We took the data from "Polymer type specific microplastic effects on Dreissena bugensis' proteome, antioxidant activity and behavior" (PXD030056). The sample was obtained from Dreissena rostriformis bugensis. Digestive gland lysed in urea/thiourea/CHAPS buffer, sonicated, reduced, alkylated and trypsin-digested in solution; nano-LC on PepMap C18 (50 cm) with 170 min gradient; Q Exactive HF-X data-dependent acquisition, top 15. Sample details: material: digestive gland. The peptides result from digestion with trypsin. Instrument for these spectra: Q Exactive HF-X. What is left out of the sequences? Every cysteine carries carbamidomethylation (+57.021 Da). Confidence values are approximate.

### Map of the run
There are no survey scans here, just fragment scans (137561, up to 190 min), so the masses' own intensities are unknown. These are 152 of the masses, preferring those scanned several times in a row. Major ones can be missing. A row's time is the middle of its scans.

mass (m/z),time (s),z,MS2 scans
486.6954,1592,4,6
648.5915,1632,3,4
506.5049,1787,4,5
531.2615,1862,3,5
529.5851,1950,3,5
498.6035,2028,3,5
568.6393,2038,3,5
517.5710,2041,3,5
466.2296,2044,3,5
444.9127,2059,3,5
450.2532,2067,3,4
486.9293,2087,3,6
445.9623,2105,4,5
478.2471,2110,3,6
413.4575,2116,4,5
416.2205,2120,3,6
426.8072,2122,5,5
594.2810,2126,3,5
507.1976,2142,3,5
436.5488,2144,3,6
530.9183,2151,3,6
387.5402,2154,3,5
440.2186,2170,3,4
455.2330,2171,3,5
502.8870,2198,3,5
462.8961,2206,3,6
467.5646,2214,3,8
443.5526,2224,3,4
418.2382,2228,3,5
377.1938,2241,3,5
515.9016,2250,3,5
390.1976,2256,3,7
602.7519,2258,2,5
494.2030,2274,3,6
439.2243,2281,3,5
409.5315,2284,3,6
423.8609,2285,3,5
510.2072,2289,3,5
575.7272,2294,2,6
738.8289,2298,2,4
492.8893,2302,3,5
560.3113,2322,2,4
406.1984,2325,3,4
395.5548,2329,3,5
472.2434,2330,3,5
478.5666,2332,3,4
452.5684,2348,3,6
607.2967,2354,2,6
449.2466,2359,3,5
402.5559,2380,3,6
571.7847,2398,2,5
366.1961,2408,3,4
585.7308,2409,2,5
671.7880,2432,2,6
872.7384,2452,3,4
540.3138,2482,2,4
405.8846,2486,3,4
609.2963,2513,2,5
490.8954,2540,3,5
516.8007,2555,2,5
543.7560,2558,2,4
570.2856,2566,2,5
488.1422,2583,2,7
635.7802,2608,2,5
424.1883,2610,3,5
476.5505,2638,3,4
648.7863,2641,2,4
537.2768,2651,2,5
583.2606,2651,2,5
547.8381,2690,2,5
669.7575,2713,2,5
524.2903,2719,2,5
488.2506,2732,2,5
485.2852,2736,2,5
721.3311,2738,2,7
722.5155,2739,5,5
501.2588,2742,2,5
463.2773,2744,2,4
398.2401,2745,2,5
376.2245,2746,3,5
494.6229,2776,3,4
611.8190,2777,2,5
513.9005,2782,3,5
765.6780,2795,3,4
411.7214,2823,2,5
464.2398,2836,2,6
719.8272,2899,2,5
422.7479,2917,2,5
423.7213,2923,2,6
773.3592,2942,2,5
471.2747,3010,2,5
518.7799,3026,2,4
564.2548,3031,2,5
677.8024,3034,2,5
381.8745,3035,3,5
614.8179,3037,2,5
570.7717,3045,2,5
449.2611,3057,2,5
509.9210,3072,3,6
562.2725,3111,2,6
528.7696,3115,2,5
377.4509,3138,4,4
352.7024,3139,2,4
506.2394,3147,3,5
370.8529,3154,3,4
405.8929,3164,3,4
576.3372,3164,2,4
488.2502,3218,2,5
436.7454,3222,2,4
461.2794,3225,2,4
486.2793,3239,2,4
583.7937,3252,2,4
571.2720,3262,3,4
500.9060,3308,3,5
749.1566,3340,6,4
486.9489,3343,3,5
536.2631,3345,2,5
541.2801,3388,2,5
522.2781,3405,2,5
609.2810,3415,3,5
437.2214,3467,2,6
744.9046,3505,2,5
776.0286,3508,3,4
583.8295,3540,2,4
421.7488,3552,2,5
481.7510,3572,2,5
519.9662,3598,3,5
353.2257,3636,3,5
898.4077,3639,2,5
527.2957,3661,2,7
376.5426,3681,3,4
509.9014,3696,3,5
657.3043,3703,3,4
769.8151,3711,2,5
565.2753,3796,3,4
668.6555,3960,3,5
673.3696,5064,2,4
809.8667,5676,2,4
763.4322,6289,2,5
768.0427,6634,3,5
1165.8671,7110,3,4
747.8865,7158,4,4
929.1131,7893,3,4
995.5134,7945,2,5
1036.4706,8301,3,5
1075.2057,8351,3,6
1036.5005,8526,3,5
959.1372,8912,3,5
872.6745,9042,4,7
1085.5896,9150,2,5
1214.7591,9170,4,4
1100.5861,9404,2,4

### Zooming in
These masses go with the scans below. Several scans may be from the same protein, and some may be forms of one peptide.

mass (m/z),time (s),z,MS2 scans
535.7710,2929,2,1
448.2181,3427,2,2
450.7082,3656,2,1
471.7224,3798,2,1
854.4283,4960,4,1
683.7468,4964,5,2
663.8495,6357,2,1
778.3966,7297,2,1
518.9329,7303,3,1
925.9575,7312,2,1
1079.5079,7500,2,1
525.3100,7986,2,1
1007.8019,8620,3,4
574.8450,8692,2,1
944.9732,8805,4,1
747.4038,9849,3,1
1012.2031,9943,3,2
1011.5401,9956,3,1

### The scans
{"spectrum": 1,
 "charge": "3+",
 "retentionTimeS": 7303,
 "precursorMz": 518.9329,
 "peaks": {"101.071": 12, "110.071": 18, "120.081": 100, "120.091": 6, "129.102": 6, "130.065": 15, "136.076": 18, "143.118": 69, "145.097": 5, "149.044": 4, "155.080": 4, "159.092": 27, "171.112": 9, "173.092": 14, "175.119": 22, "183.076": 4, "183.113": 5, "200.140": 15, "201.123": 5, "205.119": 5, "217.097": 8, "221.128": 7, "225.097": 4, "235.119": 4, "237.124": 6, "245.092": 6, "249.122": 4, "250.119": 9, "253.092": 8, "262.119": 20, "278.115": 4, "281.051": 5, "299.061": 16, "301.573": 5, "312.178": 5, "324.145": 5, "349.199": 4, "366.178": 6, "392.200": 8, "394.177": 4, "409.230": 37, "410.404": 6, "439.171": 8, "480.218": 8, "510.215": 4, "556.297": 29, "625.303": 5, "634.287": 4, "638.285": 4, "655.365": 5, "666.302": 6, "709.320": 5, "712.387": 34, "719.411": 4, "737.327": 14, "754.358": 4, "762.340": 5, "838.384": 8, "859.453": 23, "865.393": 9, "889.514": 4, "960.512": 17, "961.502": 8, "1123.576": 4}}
Candidate: GIFNYTFGVFPHR - almost certain
From: Acyltransferase (DPMN_131827, A0A9D4FUQ8, Dreissena polymorpha)
Interpreted peaks:
175.119: y(1) +R
312.178: y(2) +H
409.230: y(3) +P
205.119: y(3)^2+
556.297: y(4) +F
655.365: y(5) +V
712.387: y(6) +G
859.453: y(7) +F
960.512: y(8) +T
1123.576: y(9) +Y
171.112: b(2) +GI
392.200: y(3)-NH3
143.118: a(2)
221.128: internal TF-CO
235.119: internal PH
249.122: internal TF
250.119: internal NY-CO
262.119: internal FN
278.115: internal NY
110.071: imm H
120.081: imm F
136.076: imm Y

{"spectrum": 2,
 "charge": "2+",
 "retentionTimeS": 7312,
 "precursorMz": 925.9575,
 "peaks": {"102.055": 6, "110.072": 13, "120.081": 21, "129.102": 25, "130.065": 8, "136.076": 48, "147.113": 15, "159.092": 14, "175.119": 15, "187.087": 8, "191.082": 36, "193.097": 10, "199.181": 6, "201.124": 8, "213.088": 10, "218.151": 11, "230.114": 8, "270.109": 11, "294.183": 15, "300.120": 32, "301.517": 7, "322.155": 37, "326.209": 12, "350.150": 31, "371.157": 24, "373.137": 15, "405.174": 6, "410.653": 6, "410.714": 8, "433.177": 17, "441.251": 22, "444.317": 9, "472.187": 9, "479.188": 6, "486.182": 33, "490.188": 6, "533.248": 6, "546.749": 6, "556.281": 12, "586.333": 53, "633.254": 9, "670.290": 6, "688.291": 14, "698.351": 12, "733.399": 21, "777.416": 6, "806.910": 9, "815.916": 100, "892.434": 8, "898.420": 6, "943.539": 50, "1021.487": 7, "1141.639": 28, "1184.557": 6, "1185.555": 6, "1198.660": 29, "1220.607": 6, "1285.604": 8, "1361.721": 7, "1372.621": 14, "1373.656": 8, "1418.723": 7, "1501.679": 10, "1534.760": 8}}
Candidate: GYPN(+0.98)GYGPTPLFPGGLSR - almost certain
From: Glycoside hydrolase family 38 N-terminal domain-containing protein (DPMN_140453, A0A9D4JLR3, Dreissena polymorpha)
Interpreted peaks:
175.119: y(1) +R
586.333: y(6)
733.399: y(7) +F
943.539: y(9) +PL
1141.639: y(11) +PT
1198.660: y(12) +G
1361.721: y(13) +Y
815.916: y(16)^2+ +PN(+0.98)G
433.177: b(4)
490.188: b(5) +G
806.910: y(16)-H2O^2+
472.187: b(5)-H2O
193.097: a(2)
201.124: internal LS
213.088: internal PN(+0.98)
270.109: internal PN(+0.98)G
120.081: imm F
136.076: imm Y

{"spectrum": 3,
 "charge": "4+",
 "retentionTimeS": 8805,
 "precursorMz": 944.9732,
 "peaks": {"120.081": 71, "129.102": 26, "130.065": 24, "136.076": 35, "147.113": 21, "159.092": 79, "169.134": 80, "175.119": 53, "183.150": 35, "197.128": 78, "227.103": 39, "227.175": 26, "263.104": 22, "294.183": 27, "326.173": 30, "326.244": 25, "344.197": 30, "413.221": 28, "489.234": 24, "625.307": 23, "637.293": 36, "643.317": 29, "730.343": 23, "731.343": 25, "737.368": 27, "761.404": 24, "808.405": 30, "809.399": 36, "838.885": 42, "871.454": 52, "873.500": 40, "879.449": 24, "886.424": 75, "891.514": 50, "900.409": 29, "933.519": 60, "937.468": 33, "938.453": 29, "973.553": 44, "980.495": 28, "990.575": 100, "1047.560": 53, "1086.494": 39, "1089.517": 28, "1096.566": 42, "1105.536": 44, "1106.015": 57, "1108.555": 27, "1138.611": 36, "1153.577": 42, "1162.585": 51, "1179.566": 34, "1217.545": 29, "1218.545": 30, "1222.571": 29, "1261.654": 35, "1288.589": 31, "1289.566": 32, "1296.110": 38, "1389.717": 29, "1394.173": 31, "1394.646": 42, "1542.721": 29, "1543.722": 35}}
Candidate: unidentified

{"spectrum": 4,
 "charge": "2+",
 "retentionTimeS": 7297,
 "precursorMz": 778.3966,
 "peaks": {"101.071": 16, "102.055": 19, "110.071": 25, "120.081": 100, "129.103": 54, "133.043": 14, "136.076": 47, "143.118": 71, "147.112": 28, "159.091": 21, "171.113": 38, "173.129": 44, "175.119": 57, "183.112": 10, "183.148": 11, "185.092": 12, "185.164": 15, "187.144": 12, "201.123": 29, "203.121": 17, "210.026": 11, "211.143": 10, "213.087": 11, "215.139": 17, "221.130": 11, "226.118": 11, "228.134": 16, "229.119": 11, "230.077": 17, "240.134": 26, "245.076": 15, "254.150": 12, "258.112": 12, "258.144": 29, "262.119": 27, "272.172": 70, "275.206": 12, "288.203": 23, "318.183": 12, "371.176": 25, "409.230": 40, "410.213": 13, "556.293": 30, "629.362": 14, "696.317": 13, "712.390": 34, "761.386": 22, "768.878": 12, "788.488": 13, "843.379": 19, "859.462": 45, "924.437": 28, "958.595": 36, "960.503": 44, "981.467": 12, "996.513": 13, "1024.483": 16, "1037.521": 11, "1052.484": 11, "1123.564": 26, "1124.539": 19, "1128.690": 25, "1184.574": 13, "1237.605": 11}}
Candidate: GIFNYTFGVFPHR isolated at M+1 - almost certain
From: Acyltransferase (DPMN_131827, A0A9D4FUQ8, Dreissena polymorpha)
Interpreted peaks:
175.119: y(1) +R
409.230: y(3) +PH
556.293: y(4) +F
712.390: y(6) +GV
859.462: y(7) +F
960.503: y(8) +T
1123.564: y(9) +Y
1237.605: y(10) +N
171.113: b(2) +GI
318.183: b(3) +F
981.467: b(9)-H2O
143.118: a(2)
768.878: p-H2O^2+
110.071: imm H
120.081: imm F
136.076: imm Y

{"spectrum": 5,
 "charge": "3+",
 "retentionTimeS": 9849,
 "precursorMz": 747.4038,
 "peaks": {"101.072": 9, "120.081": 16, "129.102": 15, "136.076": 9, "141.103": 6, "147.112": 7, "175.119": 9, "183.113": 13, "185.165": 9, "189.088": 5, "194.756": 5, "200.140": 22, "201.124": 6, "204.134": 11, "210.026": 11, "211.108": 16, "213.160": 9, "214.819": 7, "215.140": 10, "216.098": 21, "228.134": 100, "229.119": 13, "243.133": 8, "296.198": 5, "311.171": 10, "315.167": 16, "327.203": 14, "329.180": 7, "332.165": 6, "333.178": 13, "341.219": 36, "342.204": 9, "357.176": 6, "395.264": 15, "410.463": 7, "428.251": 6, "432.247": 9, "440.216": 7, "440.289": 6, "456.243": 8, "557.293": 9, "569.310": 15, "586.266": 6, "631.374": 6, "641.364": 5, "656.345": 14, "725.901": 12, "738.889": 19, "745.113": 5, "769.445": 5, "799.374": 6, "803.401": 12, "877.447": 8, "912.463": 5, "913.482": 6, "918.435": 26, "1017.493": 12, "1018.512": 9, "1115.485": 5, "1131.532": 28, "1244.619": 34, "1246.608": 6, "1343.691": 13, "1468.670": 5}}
Candidate: INLVELSQVLNVDFSHVEGK - almost certain
From: E3 UFM1-protein ligase 1-like N-terminal domain-containing protein (DPMN_043975, A0A9D4CKD1, Dreissena polymorpha)
Interpreted peaks:
147.112: y(1) +K
204.134: y(2) +G
333.178: y(3) +E
432.247: y(4) +V
569.310: y(5) +H
656.345: y(6) +S
803.401: y(7) +F
918.435: y(8) +D
1017.493: y(9) +V
1131.532: y(10) +N
1244.619: y(11) +L
1343.691: y(12) +V
228.134: b(2) +IN
341.219: b(3) +L
440.289: b(4) +V
769.445: b(7) +ELS
129.102: y(1)-H2O
315.167: y(3)-H2O
211.108: b(2)-NH3
200.140: a(2)
183.113: internal LS-H2O
185.165: internal LV-CO
201.124: internal LS
213.160: internal LV
215.140: internal EL-CO
216.098: internal SQ
229.119: internal VE
243.133: internal EL
311.171: internal LSQ-H2O
327.203: internal NLV
329.180: internal LSQ
342.204: internal LVE
428.251: internal LSQV
456.243: internal NLVE
101.072: imm Q
120.081: imm F

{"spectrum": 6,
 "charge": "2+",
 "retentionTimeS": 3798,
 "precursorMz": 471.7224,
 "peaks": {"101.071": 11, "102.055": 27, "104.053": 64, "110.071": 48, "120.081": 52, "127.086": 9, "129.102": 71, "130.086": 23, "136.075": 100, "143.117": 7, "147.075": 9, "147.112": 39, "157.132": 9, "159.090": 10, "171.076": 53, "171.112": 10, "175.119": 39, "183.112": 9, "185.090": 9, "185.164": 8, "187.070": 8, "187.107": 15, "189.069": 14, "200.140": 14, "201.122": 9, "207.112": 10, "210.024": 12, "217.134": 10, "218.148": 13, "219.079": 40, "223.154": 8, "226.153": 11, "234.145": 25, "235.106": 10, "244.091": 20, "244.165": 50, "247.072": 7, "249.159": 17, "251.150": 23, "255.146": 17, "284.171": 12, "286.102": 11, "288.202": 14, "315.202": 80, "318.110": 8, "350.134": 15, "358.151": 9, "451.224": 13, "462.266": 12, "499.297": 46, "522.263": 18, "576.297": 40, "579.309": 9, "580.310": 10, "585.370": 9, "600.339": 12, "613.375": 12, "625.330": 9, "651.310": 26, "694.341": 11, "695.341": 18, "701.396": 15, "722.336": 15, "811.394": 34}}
Candidate: MGEYFPAK - almost certain
From: Acyltransferase (DPMN_131827, A0A9D4FUQ8, Dreissena polymorpha)
Interpreted peaks:
147.112: y(1) +K
218.148: y(2) +A
315.202: y(3) +P
462.266: y(4) +F
625.330: y(5) +Y
811.394: y(7) +GE
189.069: b(2) +MG
318.110: b(3) +E
129.102: y(1)-H2O
130.086: y(1)-NH3
200.140: y(2)-H2O
201.122: y(2)-NH3
350.134: internal GEY
102.055: imm E
104.053: imm M
120.081: imm F
136.075: imm Y

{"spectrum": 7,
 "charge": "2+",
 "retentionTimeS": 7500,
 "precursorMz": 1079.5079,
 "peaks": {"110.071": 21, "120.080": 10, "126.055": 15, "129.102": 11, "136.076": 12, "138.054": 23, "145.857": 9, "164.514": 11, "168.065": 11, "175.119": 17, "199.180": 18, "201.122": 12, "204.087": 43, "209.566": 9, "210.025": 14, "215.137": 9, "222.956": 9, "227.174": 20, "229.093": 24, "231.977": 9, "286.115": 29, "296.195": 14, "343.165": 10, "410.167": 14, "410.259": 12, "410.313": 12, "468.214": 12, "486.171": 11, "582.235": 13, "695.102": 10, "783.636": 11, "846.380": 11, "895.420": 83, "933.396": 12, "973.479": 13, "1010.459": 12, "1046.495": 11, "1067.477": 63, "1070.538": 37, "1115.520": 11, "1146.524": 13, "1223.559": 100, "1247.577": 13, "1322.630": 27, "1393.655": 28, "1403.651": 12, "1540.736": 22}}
Candidate: unassigned

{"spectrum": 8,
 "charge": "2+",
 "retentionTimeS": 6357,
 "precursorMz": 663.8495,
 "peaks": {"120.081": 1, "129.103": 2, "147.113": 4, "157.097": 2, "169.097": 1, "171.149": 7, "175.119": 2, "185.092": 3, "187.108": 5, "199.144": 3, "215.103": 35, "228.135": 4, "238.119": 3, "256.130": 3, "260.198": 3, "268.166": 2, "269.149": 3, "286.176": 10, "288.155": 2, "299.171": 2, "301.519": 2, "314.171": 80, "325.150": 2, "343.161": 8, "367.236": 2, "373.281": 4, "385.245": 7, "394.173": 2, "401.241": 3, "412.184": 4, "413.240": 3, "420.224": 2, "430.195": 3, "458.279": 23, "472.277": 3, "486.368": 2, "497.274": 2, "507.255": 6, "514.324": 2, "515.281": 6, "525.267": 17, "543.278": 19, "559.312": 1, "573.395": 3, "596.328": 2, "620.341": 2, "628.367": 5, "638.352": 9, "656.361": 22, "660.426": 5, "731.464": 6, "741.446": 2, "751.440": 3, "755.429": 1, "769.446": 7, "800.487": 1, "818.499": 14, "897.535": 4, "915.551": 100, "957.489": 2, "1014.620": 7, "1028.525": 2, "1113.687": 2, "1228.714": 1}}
Candidate: unidentified
Seems to contain ions of: VDVVPSASSLIIK [z=2] - y(1) 147.113, b(2) 215.103, y(2) 260.198, b(3) 314.171, y(3) 373.281, b(4) 413.240, y(4) 486.368, y(5) 573.395, y(6) 660.426, y(7) 731.464, y(8) 818.499, y(9) 915.551, y(10) 1014.620, y(11) 1113.687, y(12) 1228.714

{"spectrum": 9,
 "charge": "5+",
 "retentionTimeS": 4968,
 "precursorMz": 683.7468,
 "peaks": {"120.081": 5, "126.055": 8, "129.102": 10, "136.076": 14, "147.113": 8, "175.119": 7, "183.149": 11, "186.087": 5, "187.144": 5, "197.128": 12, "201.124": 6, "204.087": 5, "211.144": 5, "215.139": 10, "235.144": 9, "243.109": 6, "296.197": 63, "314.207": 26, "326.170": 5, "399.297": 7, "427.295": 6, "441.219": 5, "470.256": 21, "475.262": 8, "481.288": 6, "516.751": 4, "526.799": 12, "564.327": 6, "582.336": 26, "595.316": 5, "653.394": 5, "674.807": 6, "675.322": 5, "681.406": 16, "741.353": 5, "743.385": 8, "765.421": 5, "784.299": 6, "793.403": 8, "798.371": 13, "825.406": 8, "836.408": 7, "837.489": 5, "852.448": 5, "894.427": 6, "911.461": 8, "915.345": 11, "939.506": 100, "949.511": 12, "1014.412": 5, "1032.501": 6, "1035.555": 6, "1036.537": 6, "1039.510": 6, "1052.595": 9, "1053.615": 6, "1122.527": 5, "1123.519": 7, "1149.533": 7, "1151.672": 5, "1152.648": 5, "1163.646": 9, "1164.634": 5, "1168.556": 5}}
Candidate: RPLNTVVGAPIDVEKT(+27.99)DEPTQEQIDSLHER - less likely or RPLNTVVGAPIDVEKTDEPT(+27.99)QEQIDSLHER - less likely or RPLNTVVGAPIDVEKTDEPTQEQIDS(+27.99)LHER - less likely
These differ only in where the modification sits.
From: Acyltransferase (DPMN_131827, A0A9D4FUQ8, Dreissena polymorpha), if the peptide is right
Interpreted peaks, taking the likeliest candidate:
175.119: y(1) +R
441.219: y(3) +HE
836.408: y(21)^3+
481.288: b(4)
582.336: b(5) +T
681.406: b(6) +V
837.489: b(8) +VG
564.327: b(5)-H2O

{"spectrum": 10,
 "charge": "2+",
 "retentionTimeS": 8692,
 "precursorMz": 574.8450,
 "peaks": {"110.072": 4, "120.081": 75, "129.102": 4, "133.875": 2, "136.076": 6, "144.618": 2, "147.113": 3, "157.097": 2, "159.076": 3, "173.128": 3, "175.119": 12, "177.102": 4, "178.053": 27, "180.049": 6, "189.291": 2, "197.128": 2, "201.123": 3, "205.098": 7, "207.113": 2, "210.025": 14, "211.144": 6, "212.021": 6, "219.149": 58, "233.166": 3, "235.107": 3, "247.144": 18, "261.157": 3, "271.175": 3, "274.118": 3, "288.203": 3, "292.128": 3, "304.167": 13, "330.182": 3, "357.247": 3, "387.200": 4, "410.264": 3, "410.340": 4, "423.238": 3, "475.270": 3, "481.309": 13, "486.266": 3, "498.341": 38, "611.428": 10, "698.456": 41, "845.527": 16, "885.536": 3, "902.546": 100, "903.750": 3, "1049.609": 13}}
Candidate: VFGFSLPIIR - almost certain
From: Acyltransferase (DPMN_131827, A0A9D4FUQ8, Dreissena polymorpha)
Interpreted peaks:
175.119: y(1) +R
288.203: y(2) +I
498.341: y(4) +PI
611.428: y(5) +L
698.456: y(6) +S
845.527: y(7) +F
902.546: y(8) +G
1049.609: y(9) +F
247.144: b(2) +VF
304.167: b(3) +G
271.175: y(2)-NH3
481.309: y(4)-NH3
219.149: a(2)
173.128: internal SL-CO
177.102: internal FG-CO
201.123: internal SL
205.098: internal FG
207.113: internal FS-CO
211.144: internal LP
235.107: internal FS
274.118: internal GFS-H2O
292.128: internal GFS
120.081: imm F

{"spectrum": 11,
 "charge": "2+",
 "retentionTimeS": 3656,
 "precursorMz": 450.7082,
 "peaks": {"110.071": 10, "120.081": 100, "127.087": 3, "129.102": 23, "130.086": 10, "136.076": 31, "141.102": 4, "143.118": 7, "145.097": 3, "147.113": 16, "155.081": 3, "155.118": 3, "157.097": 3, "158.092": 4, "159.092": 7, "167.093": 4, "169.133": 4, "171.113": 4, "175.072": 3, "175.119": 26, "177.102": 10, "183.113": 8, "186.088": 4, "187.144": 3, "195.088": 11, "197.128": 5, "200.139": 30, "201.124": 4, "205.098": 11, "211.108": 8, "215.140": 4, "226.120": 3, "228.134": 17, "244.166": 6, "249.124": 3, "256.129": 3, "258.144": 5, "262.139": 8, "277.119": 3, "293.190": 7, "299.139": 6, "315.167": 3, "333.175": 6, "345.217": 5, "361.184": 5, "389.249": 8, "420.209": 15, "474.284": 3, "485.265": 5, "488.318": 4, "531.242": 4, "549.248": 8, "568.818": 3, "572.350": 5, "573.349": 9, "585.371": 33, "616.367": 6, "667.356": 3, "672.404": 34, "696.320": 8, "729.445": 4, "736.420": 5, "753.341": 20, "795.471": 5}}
Candidate: FGFSEDAK - more likely than not
From: Acyltransferase (DPMN_131827, A0A9D4FUQ8, Dreissena polymorpha), if the peptide is right
Interpreted peaks:
147.113: y(1) +K
333.175: y(3) +DA
549.248: y(5) +SE
696.320: y(6) +F
753.341: y(7) +G
205.098: b(2) +FG
129.102: y(1)-H2O
130.086: y(1)-NH3
200.139: y(2)-H2O
201.124: y(2)-NH3
315.167: y(3)-H2O
531.242: y(5)-H2O
177.102: a(2)
120.081: imm F

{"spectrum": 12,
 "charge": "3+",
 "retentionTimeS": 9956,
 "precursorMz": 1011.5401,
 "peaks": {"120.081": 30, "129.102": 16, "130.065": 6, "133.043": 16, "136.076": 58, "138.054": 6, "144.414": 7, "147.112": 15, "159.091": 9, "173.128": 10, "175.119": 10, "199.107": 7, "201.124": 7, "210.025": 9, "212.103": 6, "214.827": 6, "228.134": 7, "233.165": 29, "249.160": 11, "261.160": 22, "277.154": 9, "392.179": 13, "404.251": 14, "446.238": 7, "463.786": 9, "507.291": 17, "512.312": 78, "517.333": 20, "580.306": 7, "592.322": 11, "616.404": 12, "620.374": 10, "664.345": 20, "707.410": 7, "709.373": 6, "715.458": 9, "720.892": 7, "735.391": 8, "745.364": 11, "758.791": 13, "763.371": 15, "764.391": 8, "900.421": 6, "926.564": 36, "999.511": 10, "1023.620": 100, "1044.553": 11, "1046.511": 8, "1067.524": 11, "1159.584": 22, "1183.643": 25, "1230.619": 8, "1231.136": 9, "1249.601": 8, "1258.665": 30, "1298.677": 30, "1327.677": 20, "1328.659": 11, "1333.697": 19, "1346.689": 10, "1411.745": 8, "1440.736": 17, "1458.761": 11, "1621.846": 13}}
Candidate: FIYTTHPWLVSLYLDCPPNVVLSGIK - almost certain
From: Glycoside hydrolase family 38 N-terminal domain-containing protein (DPMN_140453, A0A9D4JLR3, Dreissena polymorpha)
Interpreted peaks:
147.112: y(1) +K
404.251: y(4) +SGI
517.333: y(5) +L
616.404: y(6) +V
715.458: y(7) +V
926.564: y(9) +PN
463.786: y(9)^2+
1023.620: y(10) +P
512.312: y(10)^2+
1183.643: y(11) +C
592.322: y(11)^2+
1298.677: y(12) +D
1411.745: y(13) +L
261.160: b(2) +FI
763.371: b(6)
1046.511: b(8) +PW
1159.584: b(9) +L
580.306: b(9)^2+
1258.665: b(10) +V
1458.761: b(12) +SL
1621.846: b(13) +Y
129.102: y(1)-H2O
745.364: b(6)-H2O
1327.677: b(11)-H2O
664.345: b(11)-H2O^2+
720.892: b(12)-H2O^2+
233.165: a(2)
173.128: internal SL-CO
201.124: internal SL
212.103: internal PN
249.160: internal IY-CO
277.154: internal IY
392.179: internal YLD
507.291: internal PPNVV
620.374: internal PPNVVL
120.081: imm F
133.043: imm C(cam)
136.076: imm Y
159.091: imm W

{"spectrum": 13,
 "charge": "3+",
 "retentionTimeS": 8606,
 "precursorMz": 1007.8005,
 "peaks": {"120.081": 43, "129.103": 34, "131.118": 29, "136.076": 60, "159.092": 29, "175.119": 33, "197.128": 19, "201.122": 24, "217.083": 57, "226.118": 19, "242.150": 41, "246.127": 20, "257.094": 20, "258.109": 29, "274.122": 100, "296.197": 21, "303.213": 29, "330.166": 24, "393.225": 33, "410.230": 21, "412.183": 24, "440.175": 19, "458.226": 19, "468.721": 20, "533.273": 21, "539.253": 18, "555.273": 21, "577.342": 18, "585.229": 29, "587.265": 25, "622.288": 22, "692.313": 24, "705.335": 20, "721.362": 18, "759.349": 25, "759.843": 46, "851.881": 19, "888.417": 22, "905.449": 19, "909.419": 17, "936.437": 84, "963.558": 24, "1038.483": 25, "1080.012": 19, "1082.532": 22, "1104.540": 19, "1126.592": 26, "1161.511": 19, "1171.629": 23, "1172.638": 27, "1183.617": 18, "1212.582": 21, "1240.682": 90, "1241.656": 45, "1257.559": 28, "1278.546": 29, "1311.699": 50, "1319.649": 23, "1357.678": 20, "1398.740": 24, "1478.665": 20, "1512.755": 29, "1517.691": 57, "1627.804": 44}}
Candidate: not identified
Seems to contain ions of: LCIDGGSAGGYTTLAALAFR [z=2] - y(1) 175.119, b(2) 274.122, y(3) 393.225, y(5) 577.342, y(9) 963.558, y(13) 1311.699, y(14) 1398.740, y(17) 1627.804

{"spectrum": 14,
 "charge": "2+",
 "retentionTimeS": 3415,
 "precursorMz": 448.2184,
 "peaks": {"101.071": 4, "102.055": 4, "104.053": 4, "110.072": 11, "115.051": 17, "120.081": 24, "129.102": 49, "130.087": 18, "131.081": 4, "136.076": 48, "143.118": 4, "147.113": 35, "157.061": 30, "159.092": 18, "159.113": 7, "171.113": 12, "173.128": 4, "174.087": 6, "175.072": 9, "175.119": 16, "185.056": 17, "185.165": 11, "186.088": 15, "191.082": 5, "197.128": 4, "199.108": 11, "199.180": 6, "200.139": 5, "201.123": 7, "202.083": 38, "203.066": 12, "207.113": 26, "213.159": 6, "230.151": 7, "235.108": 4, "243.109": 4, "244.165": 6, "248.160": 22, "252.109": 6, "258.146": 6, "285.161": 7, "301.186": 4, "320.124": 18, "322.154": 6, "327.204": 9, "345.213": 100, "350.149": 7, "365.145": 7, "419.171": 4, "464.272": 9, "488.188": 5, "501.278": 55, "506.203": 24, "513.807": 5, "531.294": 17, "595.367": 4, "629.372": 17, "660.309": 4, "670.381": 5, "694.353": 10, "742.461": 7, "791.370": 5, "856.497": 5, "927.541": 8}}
Candidate: SNYWPTK - almost certain
From: Glycoside hydrolase family 38 N-terminal domain-containing protein (DPMN_140453, A0A9D4JLR3, Dreissena polymorpha)
Interpreted peaks:
147.113: y(1) +K
248.160: y(2) +T
345.213: y(3) +P
531.294: y(4) +W
694.353: y(5) +Y
202.083: b(2) +SN
365.145: b(3) +Y
129.102: y(1)-H2O
130.087: y(1)-NH3
230.151: y(2)-H2O
327.204: y(3)-H2O
791.370: y(6)-NH3
185.056: b(2)-NH3
174.087: a(2)
171.113: internal PT-CO
199.108: internal PT
322.154: internal YW-CO
350.149: internal YW
136.076: imm Y
159.092: imm W

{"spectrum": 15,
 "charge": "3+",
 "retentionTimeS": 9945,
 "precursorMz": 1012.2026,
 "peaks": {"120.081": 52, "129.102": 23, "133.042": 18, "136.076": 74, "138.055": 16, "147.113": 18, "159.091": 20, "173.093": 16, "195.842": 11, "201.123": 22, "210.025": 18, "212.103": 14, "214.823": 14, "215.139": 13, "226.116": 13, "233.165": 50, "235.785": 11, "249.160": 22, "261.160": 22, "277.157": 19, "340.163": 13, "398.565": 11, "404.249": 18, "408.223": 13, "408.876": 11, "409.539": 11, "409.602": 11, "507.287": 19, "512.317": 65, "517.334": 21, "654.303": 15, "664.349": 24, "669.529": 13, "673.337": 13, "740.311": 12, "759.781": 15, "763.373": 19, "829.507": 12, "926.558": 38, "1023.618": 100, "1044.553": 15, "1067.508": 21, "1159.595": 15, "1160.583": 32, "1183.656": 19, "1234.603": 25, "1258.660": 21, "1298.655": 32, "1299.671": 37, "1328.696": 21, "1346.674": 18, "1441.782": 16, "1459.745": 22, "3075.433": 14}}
Candidate: FIYTTHPWLVSLYLDCPPNVVLSGIK isolated at M+2 - highly likely
From: Glycoside hydrolase family 38 N-terminal domain-containing protein (DPMN_140453, A0A9D4JLR3, Dreissena polymorpha)
Interpreted peaks:
147.113: y(1) +K
404.249: y(4) +SGI
517.334: y(5) +L
829.507: y(8) +NVV
926.558: y(9) +P
1023.618: y(10) +P
512.317: y(10)^2+
1183.656: y(11) +C
1298.655: y(12) +D
261.160: b(2) +FI
763.373: b(6)
1159.595: b(9) +PWL
1258.660: b(10) +V
129.102: y(1)-H2O
664.349: b(11)-H2O^2+
233.165: a(2)
201.123: internal SL
212.103: internal PN
249.160: internal IY-CO
277.157: internal IY
340.163: internal TTH
408.223: internal PPNV
120.081: imm F
133.042: imm C(cam)
136.076: imm Y
159.091: imm W

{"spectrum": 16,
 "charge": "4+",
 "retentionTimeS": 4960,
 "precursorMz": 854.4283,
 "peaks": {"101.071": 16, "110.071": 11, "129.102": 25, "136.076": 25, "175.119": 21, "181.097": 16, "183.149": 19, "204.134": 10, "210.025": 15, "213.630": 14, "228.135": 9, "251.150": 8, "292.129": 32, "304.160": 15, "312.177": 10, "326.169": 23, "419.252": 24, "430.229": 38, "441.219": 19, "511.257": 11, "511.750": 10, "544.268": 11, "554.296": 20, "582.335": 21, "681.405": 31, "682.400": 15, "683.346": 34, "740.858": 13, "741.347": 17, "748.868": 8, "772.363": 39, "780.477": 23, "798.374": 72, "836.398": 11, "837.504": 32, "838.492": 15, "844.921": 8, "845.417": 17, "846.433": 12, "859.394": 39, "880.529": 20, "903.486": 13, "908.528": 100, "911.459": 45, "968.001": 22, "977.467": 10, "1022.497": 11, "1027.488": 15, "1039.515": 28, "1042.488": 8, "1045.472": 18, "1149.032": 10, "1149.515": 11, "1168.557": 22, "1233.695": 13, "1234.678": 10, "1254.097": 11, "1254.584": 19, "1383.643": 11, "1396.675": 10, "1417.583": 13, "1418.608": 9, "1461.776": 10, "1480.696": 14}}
Candidate: RPLNTVVGAPIDVEKTDEPT(+27.99)QEQIDSLHER - about even or RPLNTVVGAPIDVEKTDEPTQEQIDS(+27.99)LHER - less likely
These differ only in where the modification sits.
From: Acyltransferase (DPMN_131827, A0A9D4FUQ8, Dreissena polymorpha)
Interpreted peaks, taking the likeliest candidate:
175.119: y(1) +R
304.160: y(2) +E
441.219: y(3) +H
554.296: y(4) +L
1254.584: y(10)
1383.643: y(11) +T(+27.99)
1480.696: y(12) +P
740.858: y(12)^2+
977.467: y(16)^2+
1149.032: y(19)^2+ +DVE
1254.097: y(21)^2+ +PI
836.398: y(21)^3+
582.335: b(5)
681.405: b(6) +V
780.477: b(7) +V
837.504: b(8) +G
419.252: b(8)^2+
908.528: b(9) +A
1233.695: b(12) +PID
903.486: b(17)^2+
968.001: b(18)^2+ +E
880.529: a(9)
228.135: internal VGA
326.169: internal PID
101.071: imm Q
110.071: imm H

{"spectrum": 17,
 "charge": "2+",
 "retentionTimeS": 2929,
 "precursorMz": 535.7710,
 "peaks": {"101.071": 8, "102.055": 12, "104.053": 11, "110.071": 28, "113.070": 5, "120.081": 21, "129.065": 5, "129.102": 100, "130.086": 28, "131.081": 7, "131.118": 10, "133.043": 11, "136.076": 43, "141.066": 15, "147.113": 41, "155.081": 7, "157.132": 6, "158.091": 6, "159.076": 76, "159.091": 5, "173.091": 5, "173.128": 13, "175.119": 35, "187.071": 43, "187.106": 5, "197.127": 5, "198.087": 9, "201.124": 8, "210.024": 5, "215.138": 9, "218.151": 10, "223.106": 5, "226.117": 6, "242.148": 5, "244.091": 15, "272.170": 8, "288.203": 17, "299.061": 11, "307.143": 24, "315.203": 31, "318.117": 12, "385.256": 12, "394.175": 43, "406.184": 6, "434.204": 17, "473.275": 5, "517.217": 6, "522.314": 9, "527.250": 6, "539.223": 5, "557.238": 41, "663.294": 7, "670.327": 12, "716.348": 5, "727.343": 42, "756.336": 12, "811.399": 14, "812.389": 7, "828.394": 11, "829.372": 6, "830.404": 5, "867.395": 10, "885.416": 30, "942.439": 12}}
Relative to scan 6, this peptide measures about 128.10 Da heavier. The peaks in common include that scan's y(1), y(2), y(3) and y(7).
Candidate: KMGEYFPAK - almost certain
From: Acyltransferase (DPMN_131827, A0A9D4FUQ8, Dreissena polymorpha)
Interpreted peaks:
147.113: y(1) +K
218.151: y(2) +A
315.203: y(3) +P
811.399: y(7)
942.439: y(8) +M
756.336: b(6)
129.102: y(1)-H2O
130.086: y(1)-NH3
201.124: y(2)-NH3
102.055: imm E
104.053: imm M
120.081: imm F
136.076: imm Y

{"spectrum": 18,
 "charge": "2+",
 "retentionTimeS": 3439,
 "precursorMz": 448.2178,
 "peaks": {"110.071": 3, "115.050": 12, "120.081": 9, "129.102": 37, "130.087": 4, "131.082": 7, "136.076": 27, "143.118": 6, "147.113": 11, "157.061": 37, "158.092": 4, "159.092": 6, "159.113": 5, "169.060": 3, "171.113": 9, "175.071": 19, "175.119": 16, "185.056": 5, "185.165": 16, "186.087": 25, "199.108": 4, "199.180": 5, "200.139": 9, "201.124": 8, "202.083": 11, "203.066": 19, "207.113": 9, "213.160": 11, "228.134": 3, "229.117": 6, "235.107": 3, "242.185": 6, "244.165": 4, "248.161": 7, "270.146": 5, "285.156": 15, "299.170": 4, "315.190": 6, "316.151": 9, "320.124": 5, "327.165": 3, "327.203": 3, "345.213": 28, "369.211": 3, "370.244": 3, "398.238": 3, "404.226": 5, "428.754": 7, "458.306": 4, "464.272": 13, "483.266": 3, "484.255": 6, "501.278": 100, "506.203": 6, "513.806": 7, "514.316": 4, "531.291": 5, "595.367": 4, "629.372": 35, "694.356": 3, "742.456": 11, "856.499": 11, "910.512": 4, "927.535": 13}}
Same precursor as scan 14 and at about the same time. The peaks in common include scan 14's b(2), y(1), y(2), y(3), y(4) and y(5).
Candidate: SNYWPTK - highly likely
From: Glycoside hydrolase family 38 N-terminal domain-containing protein (DPMN_140453, A0A9D4JLR3, Dreissena polymorpha)
Interpreted peaks:
147.113: y(1) +K
248.161: y(2) +T
345.213: y(3) +P
531.291: y(4) +W
694.356: y(5) +Y
202.083: b(2) +SN
129.102: y(1)-H2O
130.087: y(1)-NH3
327.203: y(3)-H2O
185.056: b(2)-NH3
136.076: imm Y
159.092: imm W

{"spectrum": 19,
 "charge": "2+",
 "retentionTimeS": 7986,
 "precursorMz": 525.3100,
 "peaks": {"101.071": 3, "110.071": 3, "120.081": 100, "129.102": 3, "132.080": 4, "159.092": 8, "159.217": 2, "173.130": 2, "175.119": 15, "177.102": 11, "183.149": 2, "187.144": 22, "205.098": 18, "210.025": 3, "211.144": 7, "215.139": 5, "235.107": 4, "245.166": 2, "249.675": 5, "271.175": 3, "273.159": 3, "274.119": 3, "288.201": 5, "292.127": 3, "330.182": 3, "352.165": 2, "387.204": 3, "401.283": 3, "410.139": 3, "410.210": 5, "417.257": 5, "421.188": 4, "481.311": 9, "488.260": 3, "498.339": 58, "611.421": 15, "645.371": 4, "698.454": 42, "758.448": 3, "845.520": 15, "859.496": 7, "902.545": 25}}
Compared with scan 10, the neutral mass is about 99.07 Da lighter. Shared peaks include scan 10's y(1), y(2), y(4), y(5), y(6), y(7) and y(8). Moved by the same mass: that scan's b(3) to 205.098 (b(2) here).
Candidate: FGFSLPIIR - almost certain
From: Acyltransferase (DPMN_131827, A0A9D4FUQ8, Dreissena polymorpha)
Interpreted peaks:
175.119: y(1) +R
288.201: y(2) +I
401.283: y(3) +I
498.339: y(4) +P
249.675: y(4)^2+
611.421: y(5) +L
698.454: y(6) +S
845.520: y(7) +F
902.545: y(8) +G
205.098: b(2) +FG
352.165: b(3) +F
271.175: y(2)-NH3
481.311: y(4)-NH3
421.188: b(4)-H2O
177.102: a(2)
183.149: internal LP-CO
211.144: internal LP
235.107: internal FS
274.119: internal GFS-H2O
292.127: internal GFS
120.081: imm F

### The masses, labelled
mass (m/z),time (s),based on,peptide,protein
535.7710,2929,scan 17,KMGEYFPAK,Acyltransferase (A0A9D4FUQ8)
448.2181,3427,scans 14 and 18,SNYWPTK,Glycoside hydrolase family 38 N-terminal domain-containing protein (A0A9D4JLR3)
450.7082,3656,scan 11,FGFSEDAK (uncertain),"Acyltransferase (A0A9D4FUQ8), if the peptide is right"
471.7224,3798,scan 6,MGEYFPAK,Acyltransferase (A0A9D4FUQ8)
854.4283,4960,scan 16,RPLNTVVGAPIDVEKTDEPT(+27.99)QEQIDSLHER (site uncertain),Acyltransferase (A0A9D4FUQ8)
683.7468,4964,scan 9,RPLNTVVGAPIDVEKT(+27.99)DEPTQEQIDSLHER (only a guess),"Acyltransferase (A0A9D4FUQ8), if the peptide is right"
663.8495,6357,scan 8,unassigned,-
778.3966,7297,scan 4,GIFNYTFGVFPHR isolated at M+1,Acyltransferase (A0A9D4FUQ8)
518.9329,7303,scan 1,GIFNYTFGVFPHR,Acyltransferase (A0A9D4FUQ8)
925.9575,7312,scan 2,GYPN(+0.98)GYGPTPLFPGGLSR,Glycoside hydrolase family 38 N-terminal domain-containing protein (A0A9D4JLR3)
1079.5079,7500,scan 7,unassigned,-
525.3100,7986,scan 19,FGFSLPIIR,Acyltransferase (A0A9D4FUQ8)
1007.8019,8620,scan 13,unassigned,-
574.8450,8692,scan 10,VFGFSLPIIR,Acyltransferase (A0A9D4FUQ8)
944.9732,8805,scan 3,unassigned,-
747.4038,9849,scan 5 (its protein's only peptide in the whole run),INLVELSQVLNVDFSHVEGK,E3 UFM1-protein ligase 1-like N-terminal domain-containing protein (A0A9D4CKD1) (rests on one peptide)
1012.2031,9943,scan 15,FIYTTHPWLVSLYLDCPPNVVLSGIK isolated at M+2,Glycoside hydrolase family 38 N-terminal domain-containing protein (A0A9D4JLR3)
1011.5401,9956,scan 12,FIYTTHPWLVSLYLDCPPNVVLSGIK,Glycoside hydrolase family 38 N-terminal domain-containing protein (A0A9D4JLR3)

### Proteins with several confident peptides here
- Scans 1, 4, 6, 10, 16, 17 and 19: 6 peptides of Acyltransferase (DPMN_131827, A0A9D4FUQ8, Dreissena polymorpha). These scans cover residues 121-129, 291-300 and 303-345 of its 373 residues. Scans 9 and 11 may belong here too.
- Scans 2, 12, 14, 15 and 18: 3 peptides of Glycoside hydrolase family 38 N-terminal domain-containing protein (DPMN_140453, A0A9D4JLR3, Dreissena polymorpha). These scans cover residues 88-113, 234-251 and 542-548 of its 556 residues.